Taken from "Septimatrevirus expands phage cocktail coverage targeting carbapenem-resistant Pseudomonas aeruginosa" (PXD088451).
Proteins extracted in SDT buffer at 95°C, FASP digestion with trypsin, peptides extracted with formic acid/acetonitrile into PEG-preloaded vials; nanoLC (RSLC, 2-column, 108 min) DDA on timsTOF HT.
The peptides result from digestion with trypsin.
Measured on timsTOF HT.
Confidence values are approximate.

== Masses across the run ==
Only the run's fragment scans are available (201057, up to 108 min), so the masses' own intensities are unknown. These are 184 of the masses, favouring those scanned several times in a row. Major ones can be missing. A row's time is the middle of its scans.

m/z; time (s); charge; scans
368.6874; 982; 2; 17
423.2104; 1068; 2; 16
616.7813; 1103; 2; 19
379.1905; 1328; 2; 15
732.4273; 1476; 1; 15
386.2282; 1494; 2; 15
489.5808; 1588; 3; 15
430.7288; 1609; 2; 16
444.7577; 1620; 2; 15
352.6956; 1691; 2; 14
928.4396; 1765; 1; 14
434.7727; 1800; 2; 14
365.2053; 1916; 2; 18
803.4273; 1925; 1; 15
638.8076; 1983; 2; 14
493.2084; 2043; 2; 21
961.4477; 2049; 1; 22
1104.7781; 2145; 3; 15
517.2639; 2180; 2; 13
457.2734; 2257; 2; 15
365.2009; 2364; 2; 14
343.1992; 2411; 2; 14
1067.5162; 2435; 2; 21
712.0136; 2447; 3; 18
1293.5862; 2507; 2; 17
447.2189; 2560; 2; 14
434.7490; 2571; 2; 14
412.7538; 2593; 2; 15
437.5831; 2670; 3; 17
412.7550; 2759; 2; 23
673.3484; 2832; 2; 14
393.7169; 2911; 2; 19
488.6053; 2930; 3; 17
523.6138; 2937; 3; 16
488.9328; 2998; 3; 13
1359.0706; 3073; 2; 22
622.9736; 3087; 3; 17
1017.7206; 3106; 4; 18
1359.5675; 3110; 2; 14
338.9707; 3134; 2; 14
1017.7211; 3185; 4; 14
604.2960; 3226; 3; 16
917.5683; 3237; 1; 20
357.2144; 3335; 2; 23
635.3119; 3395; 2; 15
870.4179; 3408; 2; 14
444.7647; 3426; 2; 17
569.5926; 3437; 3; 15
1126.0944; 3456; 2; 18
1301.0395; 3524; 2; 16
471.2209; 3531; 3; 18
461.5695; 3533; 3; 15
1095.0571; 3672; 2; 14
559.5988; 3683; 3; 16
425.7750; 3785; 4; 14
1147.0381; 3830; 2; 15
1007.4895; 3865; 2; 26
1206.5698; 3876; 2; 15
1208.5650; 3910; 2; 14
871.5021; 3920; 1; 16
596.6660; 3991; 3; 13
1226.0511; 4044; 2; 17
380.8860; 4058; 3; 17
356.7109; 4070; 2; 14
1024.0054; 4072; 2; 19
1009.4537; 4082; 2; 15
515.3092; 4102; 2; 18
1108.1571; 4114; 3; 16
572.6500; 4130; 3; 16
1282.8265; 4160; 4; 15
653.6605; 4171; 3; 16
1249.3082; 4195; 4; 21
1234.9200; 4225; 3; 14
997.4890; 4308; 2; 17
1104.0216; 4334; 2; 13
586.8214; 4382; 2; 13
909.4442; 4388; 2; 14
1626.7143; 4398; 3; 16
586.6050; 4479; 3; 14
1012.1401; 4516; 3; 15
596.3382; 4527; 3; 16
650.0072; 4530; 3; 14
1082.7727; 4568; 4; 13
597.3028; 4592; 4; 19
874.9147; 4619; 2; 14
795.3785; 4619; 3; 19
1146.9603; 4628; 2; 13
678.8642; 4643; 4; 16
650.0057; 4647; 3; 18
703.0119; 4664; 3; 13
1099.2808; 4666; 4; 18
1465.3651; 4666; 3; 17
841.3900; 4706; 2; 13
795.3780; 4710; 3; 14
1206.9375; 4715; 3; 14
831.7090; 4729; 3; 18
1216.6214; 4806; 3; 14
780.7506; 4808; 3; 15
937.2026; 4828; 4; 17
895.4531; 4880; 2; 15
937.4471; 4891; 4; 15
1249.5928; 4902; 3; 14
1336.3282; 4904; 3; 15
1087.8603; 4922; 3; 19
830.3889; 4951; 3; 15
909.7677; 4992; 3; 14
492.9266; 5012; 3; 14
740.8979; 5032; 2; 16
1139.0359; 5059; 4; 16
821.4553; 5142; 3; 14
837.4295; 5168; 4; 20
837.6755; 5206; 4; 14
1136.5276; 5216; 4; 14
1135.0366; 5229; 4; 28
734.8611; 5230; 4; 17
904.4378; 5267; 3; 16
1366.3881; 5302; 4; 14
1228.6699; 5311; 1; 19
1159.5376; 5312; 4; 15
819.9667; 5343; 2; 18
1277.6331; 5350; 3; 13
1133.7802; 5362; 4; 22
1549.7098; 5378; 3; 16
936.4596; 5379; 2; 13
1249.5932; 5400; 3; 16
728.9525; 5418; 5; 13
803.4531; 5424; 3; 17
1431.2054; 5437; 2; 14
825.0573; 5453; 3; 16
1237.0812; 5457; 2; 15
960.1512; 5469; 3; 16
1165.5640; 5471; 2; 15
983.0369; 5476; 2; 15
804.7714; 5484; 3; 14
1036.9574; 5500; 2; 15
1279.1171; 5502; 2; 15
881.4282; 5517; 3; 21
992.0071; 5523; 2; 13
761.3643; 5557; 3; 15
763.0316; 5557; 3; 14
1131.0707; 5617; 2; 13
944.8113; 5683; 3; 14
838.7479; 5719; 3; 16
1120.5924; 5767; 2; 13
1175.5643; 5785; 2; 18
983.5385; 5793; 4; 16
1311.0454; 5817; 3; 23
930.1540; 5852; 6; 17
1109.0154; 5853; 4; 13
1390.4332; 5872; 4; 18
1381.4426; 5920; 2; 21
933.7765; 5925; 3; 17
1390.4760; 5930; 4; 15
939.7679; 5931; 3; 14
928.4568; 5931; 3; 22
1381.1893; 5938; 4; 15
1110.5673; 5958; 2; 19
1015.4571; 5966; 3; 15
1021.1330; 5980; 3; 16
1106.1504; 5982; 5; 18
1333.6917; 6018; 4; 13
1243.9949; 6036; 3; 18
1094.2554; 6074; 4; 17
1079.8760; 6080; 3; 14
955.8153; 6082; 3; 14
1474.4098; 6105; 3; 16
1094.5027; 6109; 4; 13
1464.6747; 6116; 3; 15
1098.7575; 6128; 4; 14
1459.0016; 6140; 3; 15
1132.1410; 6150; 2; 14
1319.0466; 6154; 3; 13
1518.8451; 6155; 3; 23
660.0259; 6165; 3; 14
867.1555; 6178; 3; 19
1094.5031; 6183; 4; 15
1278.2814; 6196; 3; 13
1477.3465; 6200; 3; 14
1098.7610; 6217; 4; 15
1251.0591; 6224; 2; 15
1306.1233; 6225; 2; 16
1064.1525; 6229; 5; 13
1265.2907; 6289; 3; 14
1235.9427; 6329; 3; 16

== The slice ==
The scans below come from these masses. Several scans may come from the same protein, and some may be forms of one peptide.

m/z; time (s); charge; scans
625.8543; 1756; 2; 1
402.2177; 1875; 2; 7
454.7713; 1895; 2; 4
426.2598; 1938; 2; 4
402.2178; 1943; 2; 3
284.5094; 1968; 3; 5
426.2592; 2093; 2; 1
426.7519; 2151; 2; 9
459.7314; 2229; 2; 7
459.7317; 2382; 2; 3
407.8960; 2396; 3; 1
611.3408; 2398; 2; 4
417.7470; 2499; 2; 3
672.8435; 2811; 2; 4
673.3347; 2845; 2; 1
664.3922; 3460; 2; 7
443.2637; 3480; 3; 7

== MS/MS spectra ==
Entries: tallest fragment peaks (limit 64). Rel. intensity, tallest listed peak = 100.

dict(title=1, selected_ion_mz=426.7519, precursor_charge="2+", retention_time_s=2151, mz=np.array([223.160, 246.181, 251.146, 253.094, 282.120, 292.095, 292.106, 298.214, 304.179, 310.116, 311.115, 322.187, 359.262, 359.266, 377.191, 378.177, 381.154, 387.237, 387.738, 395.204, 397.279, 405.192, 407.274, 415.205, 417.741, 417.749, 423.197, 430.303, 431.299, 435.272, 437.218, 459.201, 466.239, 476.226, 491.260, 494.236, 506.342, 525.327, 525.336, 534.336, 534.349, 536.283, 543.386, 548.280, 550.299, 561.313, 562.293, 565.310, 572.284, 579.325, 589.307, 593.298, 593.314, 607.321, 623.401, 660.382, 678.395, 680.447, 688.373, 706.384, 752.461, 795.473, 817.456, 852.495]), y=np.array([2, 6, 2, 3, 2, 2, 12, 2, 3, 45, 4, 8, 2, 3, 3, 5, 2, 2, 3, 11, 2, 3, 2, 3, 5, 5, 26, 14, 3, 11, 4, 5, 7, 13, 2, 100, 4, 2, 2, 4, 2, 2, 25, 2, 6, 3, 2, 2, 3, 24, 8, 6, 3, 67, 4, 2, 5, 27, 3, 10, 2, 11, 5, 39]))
Annotation:
y2 246.18
y3 359.27
y4 430.30
y5 543.39
y6 680.45
y7 795.47
b3 310.12
b4 423.20
b5 494.24
b6 607.32
b7 706.38
b3-H2O 292.11
b4-H2O 405.19
b5-H2O 476.23
b6-H2O 589.31
b7-H2O 688.37
a3 282.12
a4 395.20
a5 466.24
a6 579.33
a7 678.40
p-H2O(2+) 417.75
p 852.50
internal N[Deamidated]H 253.09
internal IAL 298.21
internal HIA 322.19
internal IALV 397.28
internal HIAL 435.27
internal N[Deamidated]HIA 437.22
Candidates: {"GN[Deamidated]HIALVK": "99%"}

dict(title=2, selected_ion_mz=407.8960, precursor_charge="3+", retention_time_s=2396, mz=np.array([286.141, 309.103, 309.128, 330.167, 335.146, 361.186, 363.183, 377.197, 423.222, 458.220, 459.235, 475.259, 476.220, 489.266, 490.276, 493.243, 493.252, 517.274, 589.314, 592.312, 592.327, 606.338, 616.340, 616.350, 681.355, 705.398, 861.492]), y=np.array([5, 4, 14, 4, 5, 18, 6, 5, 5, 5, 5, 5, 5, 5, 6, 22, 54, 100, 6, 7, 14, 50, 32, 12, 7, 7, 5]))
Annotation:
y3 361.19
y4 517.27
y5 616.34
b3 309.13
b5 493.25
b6 606.34
b7 705.40
b8 861.49
b5-NH3 476.22
b6-NH3 589.31
internal K[Formyl]E 286.14
Candidates: {"GNHIALVK[Formyl]EGR": "90%"}

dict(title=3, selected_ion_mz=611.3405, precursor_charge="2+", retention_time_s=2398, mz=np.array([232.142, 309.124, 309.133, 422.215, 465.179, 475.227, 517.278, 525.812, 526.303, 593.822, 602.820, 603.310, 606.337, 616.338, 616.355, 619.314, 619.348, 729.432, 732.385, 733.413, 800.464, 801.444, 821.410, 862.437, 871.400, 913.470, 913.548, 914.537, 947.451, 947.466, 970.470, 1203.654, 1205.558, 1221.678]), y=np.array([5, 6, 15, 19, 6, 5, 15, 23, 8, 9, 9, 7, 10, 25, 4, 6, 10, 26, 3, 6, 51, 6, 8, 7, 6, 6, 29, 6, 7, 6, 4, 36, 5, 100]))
The same neutral mass as scan 2, in a different charge state and at about the same time. The peaks in common include that scan's b3, b6, y4 and y5.
Annotation:
y2 232.14
y4 517.28
y5 616.34
y6 729.43
y7 800.46
y8 913.55
y9(2+) 525.81
b3 309.13
b4 422.22
b6 606.34
p-NH3(2+) 602.82
p 1221.68
Candidates: {"GNHIALVK[Formyl]EGR": "90%"}

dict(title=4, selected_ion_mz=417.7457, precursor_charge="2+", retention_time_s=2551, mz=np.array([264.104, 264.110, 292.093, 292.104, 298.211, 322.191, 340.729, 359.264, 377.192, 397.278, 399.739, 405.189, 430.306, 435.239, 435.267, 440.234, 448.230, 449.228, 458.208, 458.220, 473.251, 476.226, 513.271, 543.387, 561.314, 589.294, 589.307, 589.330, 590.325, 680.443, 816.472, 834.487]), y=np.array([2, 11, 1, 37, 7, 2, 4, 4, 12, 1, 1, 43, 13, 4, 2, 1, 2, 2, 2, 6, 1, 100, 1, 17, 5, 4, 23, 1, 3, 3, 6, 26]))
Relative to scan 1, this peptide measures about 18.01 Da lighter. Shared peaks include that scan's y3, y4, y5 and y6. Shifted by that mass: that scan's b3 to 292.10, b4 to 405.19, b5 to 476.23, b6 to 589.31.
Annotation:
y3 359.26
y4 430.31
y5 543.39
y6 680.44
y6(2+) 340.73
b3 292.10
b4 405.19
b5 476.23
b6 589.31
b5-H2O 458.22
a3 264.11
a4 377.19
a5 448.23
a6 561.31
p 834.49
internal IAL 298.21
internal IALV 397.28
Candidates: {"GN[Ammonia-loss]HIALVK": "75%"}

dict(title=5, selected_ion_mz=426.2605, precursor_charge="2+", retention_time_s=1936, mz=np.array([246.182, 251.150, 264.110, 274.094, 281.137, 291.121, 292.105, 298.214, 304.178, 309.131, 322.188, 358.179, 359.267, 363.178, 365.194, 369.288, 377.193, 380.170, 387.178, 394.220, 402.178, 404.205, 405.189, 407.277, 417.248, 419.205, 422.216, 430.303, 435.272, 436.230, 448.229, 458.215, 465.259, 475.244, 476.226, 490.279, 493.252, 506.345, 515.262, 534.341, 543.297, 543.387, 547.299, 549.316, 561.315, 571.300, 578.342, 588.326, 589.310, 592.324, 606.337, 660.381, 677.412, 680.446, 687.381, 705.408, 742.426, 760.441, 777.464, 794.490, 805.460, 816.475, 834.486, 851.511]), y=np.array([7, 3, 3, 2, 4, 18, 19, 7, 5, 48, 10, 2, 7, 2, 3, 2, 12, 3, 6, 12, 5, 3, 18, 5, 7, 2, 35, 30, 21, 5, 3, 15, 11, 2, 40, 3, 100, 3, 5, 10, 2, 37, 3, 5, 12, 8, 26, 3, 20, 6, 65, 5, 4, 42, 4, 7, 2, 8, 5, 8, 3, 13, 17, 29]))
Relative to scan 1, the neutral mass is about 0.98 Da lighter. Recurring here: scan 1's y2, y3, y4, y5 and y6. Moved by the same mass: that scan's b3 to 309.13, b4 to 422.22, b5 to 493.25, b6 to 606.34, b7 to 705.41.
Annotation:
y2 246.18
y3 359.27
y4 430.30
y5 543.39
y6 680.45
y7 794.49
b3 309.13
b4 422.22
b5 493.25
b6 606.34
b7 705.41
y7-NH3 777.46
b3-H2O 291.12
b3-NH3 292.11
b4-H2O 404.21
b4-NH3 405.19
b5-H2O 475.24
b5-NH3 476.23
b6-H2O 588.33
b6-NH3 589.31
a3 281.14
a4 394.22
a5 465.26
a6 578.34
a7 677.41
p 851.51
internal HI 251.15
internal IAL 298.21
internal HIA 322.19
internal NHI 365.19
internal HIAL 435.27
internal NHIA 436.23
Candidates: {"GNHIALVK": "99%"}

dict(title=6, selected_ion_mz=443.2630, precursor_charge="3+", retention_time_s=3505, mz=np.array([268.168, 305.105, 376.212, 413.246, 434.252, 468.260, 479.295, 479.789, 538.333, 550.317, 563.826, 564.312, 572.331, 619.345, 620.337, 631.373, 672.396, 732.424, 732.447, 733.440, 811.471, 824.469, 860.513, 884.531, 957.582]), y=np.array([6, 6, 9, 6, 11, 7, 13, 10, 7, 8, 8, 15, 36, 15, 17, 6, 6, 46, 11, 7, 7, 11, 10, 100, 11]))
Annotation:
y6 619.35
y7 732.42
y8 860.51
y9 957.58
y9(2+) 479.30
y10(2+) 572.33
b4 468.26
b8(2+) 434.25
y10-NH3(2+) 563.83
Candidates: {"ALWPKLSASVQK": "99%"}

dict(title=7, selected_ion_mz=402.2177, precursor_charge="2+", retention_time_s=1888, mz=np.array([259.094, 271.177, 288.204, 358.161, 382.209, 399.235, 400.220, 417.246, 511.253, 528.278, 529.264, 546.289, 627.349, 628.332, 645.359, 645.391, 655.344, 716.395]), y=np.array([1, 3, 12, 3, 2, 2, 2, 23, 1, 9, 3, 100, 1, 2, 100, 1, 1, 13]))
Annotation:
y2 288.20
y3 417.25
y4 546.29
y5 645.36
y6 716.40
y2-NH3 271.18
y3-H2O 399.24
y3-NH3 400.22
y4-H2O 528.28
y4-NH3 529.26
y5-H2O 627.35
y5-NH3 628.33
internal EE 259.09
internal VEE 358.16
Candidates: {"SAVEELR": "99%"}

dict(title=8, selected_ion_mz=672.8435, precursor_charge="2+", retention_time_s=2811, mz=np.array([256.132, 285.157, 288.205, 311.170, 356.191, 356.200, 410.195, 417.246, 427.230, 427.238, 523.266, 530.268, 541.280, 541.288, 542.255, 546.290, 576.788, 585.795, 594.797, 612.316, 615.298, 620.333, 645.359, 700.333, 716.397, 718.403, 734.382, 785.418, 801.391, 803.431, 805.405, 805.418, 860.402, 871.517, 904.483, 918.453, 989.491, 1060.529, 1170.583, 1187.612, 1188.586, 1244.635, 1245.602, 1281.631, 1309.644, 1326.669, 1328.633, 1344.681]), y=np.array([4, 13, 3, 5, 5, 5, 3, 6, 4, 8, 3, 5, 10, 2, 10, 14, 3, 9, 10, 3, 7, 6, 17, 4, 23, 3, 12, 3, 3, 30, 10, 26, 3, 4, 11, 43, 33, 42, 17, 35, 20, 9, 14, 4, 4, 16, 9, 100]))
Compared with scan 7, this peptide measures about 541.25 Da heavier. Recurring here: scan 7's y2, y3, y4, y5 and y6.
Annotation:
y2 288.21
y3 417.25
y4 546.29
y5 645.36
y6 716.40
y7 803.43
y8 918.45
y9 989.49
y10 1060.53
y11 1188.59
y11(2+) 594.80
y12 1245.60
b3 285.16
b4 356.19
b5 427.23
b6 542.26
b8 700.33
y7-H2O 785.42
y11-H2O(2+) 585.80
p 1344.68
Candidates: {"VGQAADSAVEELR": "99%"}
Probably co-isolated: TGPWVANSASTVR, charge 2, m/z 673.34; its peaks: b3 256.13, b5 541.28, b6 612.32, y7 734.38, y8 805.42, y9 904.48, y11 1187.61, y12 1244.64

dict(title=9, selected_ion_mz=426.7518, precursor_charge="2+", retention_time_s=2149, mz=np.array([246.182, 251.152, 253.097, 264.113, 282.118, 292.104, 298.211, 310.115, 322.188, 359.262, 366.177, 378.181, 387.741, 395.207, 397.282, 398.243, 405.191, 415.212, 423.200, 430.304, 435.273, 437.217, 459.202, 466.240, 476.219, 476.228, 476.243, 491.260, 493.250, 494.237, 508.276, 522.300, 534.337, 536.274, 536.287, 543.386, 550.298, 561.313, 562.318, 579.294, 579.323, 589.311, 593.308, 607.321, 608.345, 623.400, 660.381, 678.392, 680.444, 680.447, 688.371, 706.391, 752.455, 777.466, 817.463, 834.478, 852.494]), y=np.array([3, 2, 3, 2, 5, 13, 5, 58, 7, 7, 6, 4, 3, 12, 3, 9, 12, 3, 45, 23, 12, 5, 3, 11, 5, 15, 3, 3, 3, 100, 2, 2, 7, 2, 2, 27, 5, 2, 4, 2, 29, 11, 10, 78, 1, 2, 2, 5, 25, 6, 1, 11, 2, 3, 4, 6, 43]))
The same precursor as scan 1 and at about the same time. The peaks in common include that scan's b5, b6, b7, y2, y3, y4, y5 and y6.
Annotation:
y2 246.18
y3 359.26
y4 430.30
y5 543.39
y6 680.44
y7(2+) 398.24
b3 310.12
b4 423.20
b5 494.24
b6 607.32
b7 706.39
b3-H2O 292.10
b4-H2O 405.19
b5-H2O 476.23
b6-H2O 589.31
a3 282.12
a4 395.21
a5 466.24
a6 579.32
a7 678.39
p 852.49
internal HI 251.15
internal IAL 298.21
internal HIA 322.19
internal N[Deamidated]HI 366.18
internal IALV 397.28
internal HIAL 435.27
internal N[Deamidated]HIA 437.22
Candidates: {"GN[Deamidated]HIALVK": "99%"}

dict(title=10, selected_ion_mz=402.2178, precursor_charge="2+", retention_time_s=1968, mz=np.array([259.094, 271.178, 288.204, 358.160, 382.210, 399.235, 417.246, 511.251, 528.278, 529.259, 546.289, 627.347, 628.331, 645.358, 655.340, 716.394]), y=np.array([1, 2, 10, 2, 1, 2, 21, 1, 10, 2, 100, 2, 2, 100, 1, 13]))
The same precursor as scan 7. Shared peaks include scan 7's y2, y3, y4, y5 and y6.
Annotation:
y2 288.20
y3 417.25
y4 546.29
y5 645.36
y6 716.39
y2-NH3 271.18
y3-H2O 399.24
y4-H2O 528.28
y4-NH3 529.26
y5-H2O 627.35
y5-NH3 628.33
internal EE 259.09
internal VEE 358.16
Candidates: {"SAVEELR": "99%"}

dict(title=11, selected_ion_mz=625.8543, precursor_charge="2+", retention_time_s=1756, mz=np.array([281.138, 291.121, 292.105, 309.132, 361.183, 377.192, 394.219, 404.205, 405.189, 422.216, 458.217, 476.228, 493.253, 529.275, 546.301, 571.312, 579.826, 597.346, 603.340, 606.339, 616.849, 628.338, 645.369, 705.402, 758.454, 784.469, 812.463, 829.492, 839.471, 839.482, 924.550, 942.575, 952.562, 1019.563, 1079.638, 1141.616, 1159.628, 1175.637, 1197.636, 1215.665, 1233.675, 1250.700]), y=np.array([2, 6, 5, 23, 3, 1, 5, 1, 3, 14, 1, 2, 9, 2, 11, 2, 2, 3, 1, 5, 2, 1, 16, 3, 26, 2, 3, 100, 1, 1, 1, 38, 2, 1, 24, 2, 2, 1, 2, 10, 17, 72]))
Compared with scan 3, the neutral mass is about 29.03 Da heavier. The peaks in common include scan 3's b3, b4 and b6. Shifted by that mass: scan 3's y4 to 546.30, y5 to 645.37, y6 to 758.45, y7 to 829.49, y8 to 942.58.
Annotation:
y3 361.18
y4 546.30
y5 645.37
y6 758.45
y7 829.49
y8 942.58
y9 1079.64
y10(2+) 597.35
b3 309.13
b4 422.22
b5 493.25
b6 606.34
b7 705.40
b9 1019.56
y4-NH3 529.28
y5-NH3 628.34
y7-NH3 812.46
b3-H2O 291.12
b3-NH3 292.11
b4-H2O 404.21
b4-NH3 405.19
b5-NH3 476.23
a3 281.14
a4 394.22
p-H2O(2+) 616.85
p 1250.70
Candidates: {"GNHIALVK[Carbamidomethyl]EGR": "90%"}

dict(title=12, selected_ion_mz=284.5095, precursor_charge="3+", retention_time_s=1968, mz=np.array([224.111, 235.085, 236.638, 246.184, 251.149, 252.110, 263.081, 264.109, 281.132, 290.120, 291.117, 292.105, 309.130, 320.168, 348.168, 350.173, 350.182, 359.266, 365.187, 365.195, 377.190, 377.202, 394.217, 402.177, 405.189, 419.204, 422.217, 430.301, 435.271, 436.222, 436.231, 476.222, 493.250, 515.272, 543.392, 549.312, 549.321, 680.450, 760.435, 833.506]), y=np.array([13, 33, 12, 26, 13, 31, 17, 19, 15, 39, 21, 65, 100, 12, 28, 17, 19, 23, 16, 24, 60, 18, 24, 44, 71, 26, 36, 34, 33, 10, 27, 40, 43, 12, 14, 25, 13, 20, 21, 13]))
Same neutral mass as scan 5, in a different charge state. Recurring here: that scan's b3, b4, b5, y2, y3, y4, y5 and y6.
Annotation:
y2 246.18
y3 359.27
y4 430.30
y5 543.39
y6 680.45
b3 309.13
b4 422.22
b5 493.25
b3-H2O 291.12
b3-NH3 292.11
b4-NH3 405.19
b5-NH3 476.22
a3 281.13
internal HI 251.15
internal NH 252.11
internal NHI 365.20
internal HIAL 435.27
internal NHIA 436.23
Candidates: {"GNHIALVK": "98%"}

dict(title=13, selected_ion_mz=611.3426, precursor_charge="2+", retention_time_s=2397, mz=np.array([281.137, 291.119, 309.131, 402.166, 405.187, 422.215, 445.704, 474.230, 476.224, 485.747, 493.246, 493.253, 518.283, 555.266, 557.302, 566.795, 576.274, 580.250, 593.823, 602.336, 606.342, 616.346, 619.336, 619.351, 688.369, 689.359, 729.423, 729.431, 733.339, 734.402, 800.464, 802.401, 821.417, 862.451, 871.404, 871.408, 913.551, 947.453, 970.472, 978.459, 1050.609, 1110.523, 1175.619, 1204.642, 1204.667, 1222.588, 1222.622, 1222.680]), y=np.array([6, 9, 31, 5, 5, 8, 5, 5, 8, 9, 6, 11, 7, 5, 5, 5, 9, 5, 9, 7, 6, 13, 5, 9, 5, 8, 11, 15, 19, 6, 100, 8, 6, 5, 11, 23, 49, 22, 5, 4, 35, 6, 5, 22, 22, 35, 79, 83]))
The same precursor as scan 3 and at about the same time. The peaks in common include scan 3's b3, b4, b6, y5, y6, y7 and y8.
Annotation:
y5 616.35
y6 729.42
y7 800.46
y8 913.55
y9 1050.61
b3 309.13
b4 422.22
b5 493.25
b6 606.34
b3-H2O 291.12
b4-NH3 405.19
b5-NH3 476.22
a3 281.14
p-H2O(2+) 602.34
Candidates: {"GNHIALVK[Formyl]EGR": "85%"}

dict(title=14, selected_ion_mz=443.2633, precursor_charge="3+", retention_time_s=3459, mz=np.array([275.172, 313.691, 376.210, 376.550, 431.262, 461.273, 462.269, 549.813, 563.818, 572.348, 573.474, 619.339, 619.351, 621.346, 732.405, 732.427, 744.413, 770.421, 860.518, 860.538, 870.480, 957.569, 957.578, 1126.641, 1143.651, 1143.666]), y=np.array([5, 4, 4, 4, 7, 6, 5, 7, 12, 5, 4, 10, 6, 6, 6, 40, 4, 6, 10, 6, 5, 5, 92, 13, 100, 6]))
Same precursor as scan 6. Shared peaks include scan 6's y6, y7, y8 and y9.
Annotation:
y2 275.17
y4 461.27
y6 619.34
y7 732.43
y8 860.52
y9 957.57
y10 1143.65
y10-NH3 1126.64
y10-NH3(2+) 563.82
Candidates: {"ALWPKLSASVQK": "99%"}

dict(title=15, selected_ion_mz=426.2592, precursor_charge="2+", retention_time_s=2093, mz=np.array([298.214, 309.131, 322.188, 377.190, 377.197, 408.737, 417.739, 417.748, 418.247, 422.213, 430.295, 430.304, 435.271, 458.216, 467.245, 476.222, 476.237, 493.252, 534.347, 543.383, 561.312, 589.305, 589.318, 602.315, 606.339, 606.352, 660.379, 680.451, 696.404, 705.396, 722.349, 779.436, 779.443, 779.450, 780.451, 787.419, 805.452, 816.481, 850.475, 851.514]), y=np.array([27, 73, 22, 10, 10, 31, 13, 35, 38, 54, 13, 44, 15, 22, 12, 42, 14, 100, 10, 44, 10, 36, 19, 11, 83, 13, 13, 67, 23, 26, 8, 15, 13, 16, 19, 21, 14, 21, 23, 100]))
The same precursor as scan 5, but 3 min later. Recurring here: that scan's b3, b4, b5, b6, b7, y4, y5 and y6.
Annotation:
y4 430.30
y5 543.38
y6 680.45
b3 309.13
b4 422.21
b5 493.25
b6 606.34
b7 705.40
b5-NH3 476.22
b6-NH3 589.31
p-NH3(2+) 417.75
p 851.51
internal IAL 298.21
internal HIA 322.19
internal HIAL 435.27
Candidates: {"GNHIALVK": "99%"}

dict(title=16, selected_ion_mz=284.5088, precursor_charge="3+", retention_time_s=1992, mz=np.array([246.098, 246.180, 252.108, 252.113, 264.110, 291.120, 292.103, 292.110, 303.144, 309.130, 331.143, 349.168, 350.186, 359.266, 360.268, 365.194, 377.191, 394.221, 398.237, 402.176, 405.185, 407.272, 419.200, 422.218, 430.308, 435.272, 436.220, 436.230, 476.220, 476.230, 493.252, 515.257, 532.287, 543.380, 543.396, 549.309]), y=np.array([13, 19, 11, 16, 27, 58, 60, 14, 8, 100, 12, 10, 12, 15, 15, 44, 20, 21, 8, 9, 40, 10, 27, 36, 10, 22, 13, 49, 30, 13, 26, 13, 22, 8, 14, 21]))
The same neutral mass as scan 15, at another charge, but 2 min earlier. Recurring here: that scan's b3, b4, b5, y4 and y5.
Annotation:
y2 246.18
y3 359.27
y4 430.31
y5 543.38
b3 309.13
b4 422.22
b5 493.25
b3-H2O 291.12
b3-NH3 292.10
b4-NH3 405.19
b5-NH3 476.23
a4 394.22
internal NH 252.11
internal NHI 365.19
internal HIAL 435.27
internal NHIA 436.23
Candidates: {"GNHIALVK": "90%"}

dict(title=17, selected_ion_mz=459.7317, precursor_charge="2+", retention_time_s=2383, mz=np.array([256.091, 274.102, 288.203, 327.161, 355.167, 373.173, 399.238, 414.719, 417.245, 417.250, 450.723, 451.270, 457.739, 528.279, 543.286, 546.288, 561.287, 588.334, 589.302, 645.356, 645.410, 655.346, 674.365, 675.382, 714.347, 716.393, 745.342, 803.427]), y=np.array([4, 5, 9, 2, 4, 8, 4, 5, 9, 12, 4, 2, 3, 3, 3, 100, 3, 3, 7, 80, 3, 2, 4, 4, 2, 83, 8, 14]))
Compared with scan 10, this peptide measures about 115.03 Da heavier. Recurring here: scan 10's y2, y3, y4, y5 and y6.
Annotation:
y2 288.20
y3 417.25
y4 546.29
y5 645.36
y6 716.39
y7 803.43
b3 274.10
b4 373.17
y3-H2O 399.24
y4-H2O 528.28
b3-H2O 256.09
p-H2O(2+) 450.72
Candidates: {"DSAVEELR": "99%"}

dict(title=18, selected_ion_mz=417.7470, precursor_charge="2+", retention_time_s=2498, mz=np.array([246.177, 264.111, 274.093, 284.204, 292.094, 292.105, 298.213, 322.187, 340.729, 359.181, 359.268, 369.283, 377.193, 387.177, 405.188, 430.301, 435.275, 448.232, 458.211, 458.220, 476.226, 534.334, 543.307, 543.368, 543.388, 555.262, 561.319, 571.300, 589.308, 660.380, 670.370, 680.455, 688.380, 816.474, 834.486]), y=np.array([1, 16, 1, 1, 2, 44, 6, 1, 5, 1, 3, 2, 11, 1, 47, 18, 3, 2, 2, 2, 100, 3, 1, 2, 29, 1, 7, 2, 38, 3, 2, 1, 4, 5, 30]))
Compared with scan 15, the neutral mass is about 17.02 Da lighter. Recurring here: that scan's y4, y5 and y6. Moved by the same mass: scan 15's b3 to 292.11, b4 to 405.19, b5 to 476.23, b6 to 589.31, b7 to 688.38.
Annotation:
y2 246.18
y3 359.27
y4 430.30
y5 543.39
y6 680.46
y6(2+) 340.73
b3 292.11
b4 405.19
b5 476.23
b6 589.31
b7 688.38
b3-H2O 274.09
b4-H2O 387.18
b5-H2O 458.21
b6-H2O 571.30
b7-H2O 670.37
a3 264.11
a4 377.19
a5 448.23
a6 561.32
a7 660.38
p 834.49
internal IAL 298.21
internal HIA 322.19
internal HIAL 435.28
Candidates: {"GN[Ammonia-loss]HIALVK": "75%"}

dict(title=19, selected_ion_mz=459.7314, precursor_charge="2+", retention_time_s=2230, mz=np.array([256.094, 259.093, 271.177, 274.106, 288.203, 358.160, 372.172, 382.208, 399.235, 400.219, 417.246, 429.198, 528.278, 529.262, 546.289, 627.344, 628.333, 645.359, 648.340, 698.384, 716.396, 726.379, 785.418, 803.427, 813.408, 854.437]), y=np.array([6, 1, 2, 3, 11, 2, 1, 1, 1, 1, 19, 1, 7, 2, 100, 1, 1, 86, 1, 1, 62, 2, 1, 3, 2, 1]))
Same precursor as scan 17, but 3 min earlier. Shared peaks include scan 17's b3, y2, y3, y4, y5, y6 and y7.
Annotation:
y2 288.20
y3 417.25
y4 546.29
y5 645.36
y6 716.40
y7 803.43
b3 274.11
y2-NH3 271.18
y3-H2O 399.24
y3-NH3 400.22
y4-H2O 528.28
y4-NH3 529.26
y5-H2O 627.34
y5-NH3 628.33
y6-H2O 698.38
y7-H2O 785.42
b3-H2O 256.09
internal EE 259.09
internal VEE 358.16
internal AVEE 429.20
Candidates: {"DSAVEELR": "99%"}

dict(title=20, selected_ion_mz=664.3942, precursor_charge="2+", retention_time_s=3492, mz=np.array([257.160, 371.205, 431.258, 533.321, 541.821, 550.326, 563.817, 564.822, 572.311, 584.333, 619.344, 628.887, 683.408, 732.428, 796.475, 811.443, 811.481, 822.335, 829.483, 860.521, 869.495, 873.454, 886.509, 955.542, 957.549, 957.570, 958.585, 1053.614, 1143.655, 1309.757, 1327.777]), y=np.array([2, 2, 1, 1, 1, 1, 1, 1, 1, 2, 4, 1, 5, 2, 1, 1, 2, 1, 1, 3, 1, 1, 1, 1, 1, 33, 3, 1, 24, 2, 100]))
The same neutral mass as scan 14, in a different charge state. Shared peaks include that scan's y6, y7, y8, y9 and y10.
Annotation:
y6 619.34
y7 732.43
y8 860.52
y9 957.57
y10 1143.66
b3 371.21
b7 796.48
b10 1053.61
y2-H2O 257.16
y10-NH3(2+) 563.82
p 1327.78
Candidates: {"ALWPKLSASVQK": "99%"}

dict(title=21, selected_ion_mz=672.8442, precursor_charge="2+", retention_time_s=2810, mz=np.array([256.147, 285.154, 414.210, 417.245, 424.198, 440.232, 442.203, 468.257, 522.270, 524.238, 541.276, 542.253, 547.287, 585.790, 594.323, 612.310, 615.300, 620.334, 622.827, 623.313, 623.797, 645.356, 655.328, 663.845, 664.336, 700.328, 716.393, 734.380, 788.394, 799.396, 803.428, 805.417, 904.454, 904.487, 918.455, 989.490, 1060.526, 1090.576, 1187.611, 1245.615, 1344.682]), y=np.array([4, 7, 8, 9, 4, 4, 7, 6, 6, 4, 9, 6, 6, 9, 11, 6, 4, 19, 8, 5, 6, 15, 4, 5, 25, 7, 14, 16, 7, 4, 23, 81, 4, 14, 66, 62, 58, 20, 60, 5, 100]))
Same precursor as scan 8 and at about the same time. Recurring here: scan 8's y3, y5, y6, y7, y8, y9, y10 and y12.
Annotation:
y3 417.25
y5 645.36
y6 716.39
y7 803.43
y8 918.46
y9 989.49
y10 1060.53
y12 1245.62
y12(2+) 623.31
b3 285.15
b6 542.25
b8 700.33
b9 799.40
y11-H2O(2+) 585.79
b6-H2O 524.24
p-H2O(2+) 663.85
p-NH3(2+) 664.34
p 1344.68
Candidates: {"VGQAADSAVEELR": "99%"}
Probably co-isolated: TGPWVANSASTVR, charge 2, m/z 673.34; its peaks: b5 541.28, b6 612.31, y6 620.33, y7 734.38, y8 805.42, y9 904.49, y11 1187.61

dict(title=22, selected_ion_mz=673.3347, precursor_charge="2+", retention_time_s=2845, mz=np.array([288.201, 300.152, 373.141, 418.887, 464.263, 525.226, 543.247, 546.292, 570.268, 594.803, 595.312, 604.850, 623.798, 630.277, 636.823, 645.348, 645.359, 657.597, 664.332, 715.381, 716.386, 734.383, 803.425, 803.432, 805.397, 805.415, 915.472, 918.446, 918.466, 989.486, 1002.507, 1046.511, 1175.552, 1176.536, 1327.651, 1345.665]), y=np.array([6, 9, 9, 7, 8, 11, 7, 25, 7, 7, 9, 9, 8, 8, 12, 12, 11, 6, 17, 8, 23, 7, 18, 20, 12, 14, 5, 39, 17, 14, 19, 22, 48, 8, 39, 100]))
Against scan 21, this peptide measures about 0.98 Da heavier. Shared peaks include that scan's y5, y6, y7, y8 and y9. Moved by the same mass, divided by the ion's charge: scan 21's b6 to 543.25, y12(2+) to 623.80.
Annotation:
y2 288.20
y4 546.29
y5 645.36
y6 716.39
y7 803.43
y8 918.45
y9 989.49
y12(2+) 623.80
b6 543.25
b7 630.28
b6-H2O 525.23
p-H2O(2+) 664.33
p 1345.67
Candidates: {"VGQ[Deamidated]AADSAVEELR": "95%"}

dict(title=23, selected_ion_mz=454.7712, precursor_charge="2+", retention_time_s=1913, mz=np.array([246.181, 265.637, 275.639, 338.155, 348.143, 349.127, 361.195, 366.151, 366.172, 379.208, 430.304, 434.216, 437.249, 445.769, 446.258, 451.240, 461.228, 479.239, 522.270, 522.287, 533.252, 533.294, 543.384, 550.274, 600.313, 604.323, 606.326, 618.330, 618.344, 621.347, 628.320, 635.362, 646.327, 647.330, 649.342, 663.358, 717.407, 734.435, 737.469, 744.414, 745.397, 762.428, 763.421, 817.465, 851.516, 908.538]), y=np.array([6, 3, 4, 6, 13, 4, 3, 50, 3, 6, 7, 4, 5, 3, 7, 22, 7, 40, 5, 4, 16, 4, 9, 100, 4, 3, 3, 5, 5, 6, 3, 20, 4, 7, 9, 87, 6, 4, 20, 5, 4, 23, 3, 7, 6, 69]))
Compared with scan 12, this peptide measures about 57.02 Da heavier. Shared peaks include scan 12's y2, y4 and y5. Shifted by that mass: that scan's b3 to 366.15, b4 to 479.24, b5 to 550.27, y6 to 737.47.
Annotation:
y2 246.18
y4 430.30
y5 543.38
y6 737.47
y7 851.52
b3 366.15
b4 479.24
b5 550.27
b5(2+) 275.64
b6 663.36
b7 762.43
b3-H2O 348.14
b3-NH3 349.13
b4-H2O 461.23
b5-NH3 533.25
b6-NH3 646.33
b7-H2O 744.41
b7-NH3 745.40
a3 338.16
a4 451.24
a6 635.36
a7 734.44
p-H2O(2+) 445.77
p-NH3(2+) 446.26
p 908.54
internal H[Carbamidomethyl]IA 379.21
Candidates: {"GNH[Carbamidomethyl]IALVK": "90%"}

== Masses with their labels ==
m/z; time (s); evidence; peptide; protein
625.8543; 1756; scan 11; GNHIALVK[Carbamidomethyl]EGR; Virion protein (A0A6M4B745)
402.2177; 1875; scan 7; SAVEELR; Virion protein (A0A6M4B745)
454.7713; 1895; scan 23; GNH[Carbamidomethyl]IALVK; Virion protein (A0A6M4B745)
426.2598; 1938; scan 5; GNHIALVK; Virion protein (A0A6M4B745)
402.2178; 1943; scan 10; SAVEELR; Virion protein (A0A6M4B745)
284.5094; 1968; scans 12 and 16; GNHIALVK; Virion protein (A0A6M4B745)
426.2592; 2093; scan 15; GNHIALVK; Virion protein (A0A6M4B745)
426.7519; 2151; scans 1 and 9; GN[Deamidated]HIALVK; Virion protein (A0A6M4B745)
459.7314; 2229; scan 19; DSAVEELR; Virion protein (A0A6M4B745)
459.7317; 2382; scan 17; DSAVEELR; Virion protein (A0A6M4B745)
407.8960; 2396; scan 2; GNHIALVK[Formyl]EGR; Virion protein (A0A6M4B745)
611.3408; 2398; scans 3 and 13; GNHIALVK[Formyl]EGR; Virion protein (A0A6M4B745)
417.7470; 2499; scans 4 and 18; GN[Ammonia-loss]HIALVK (uncertain); Virion protein (A0A6M4B745), if the peptide is right
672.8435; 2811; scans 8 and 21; VGQAADSAVEELR; Virion protein (A0A6M4B745)
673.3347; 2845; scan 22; VGQ[Deamidated]AADSAVEELR; Virion protein (A0A6M4B745)
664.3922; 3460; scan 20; ALWPKLSASVQK; Virion protein (A0A6M4B745)
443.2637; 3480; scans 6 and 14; ALWPKLSASVQK; Virion protein (A0A6M4B745)

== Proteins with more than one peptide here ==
- Scans 1, 2, 3, 5, 6, 7, 8, 9, 10, 11, 12, 13, 14, 15, 16, 17, 19, 20, 21, 22 and 23: 6 peptides of Virion protein (A0A6M4B745, Pseudomonas phage Epa15). These scans cover residues 157-167 and 209-233 of its 477 residues. Scans 4 and 18 may belong here too.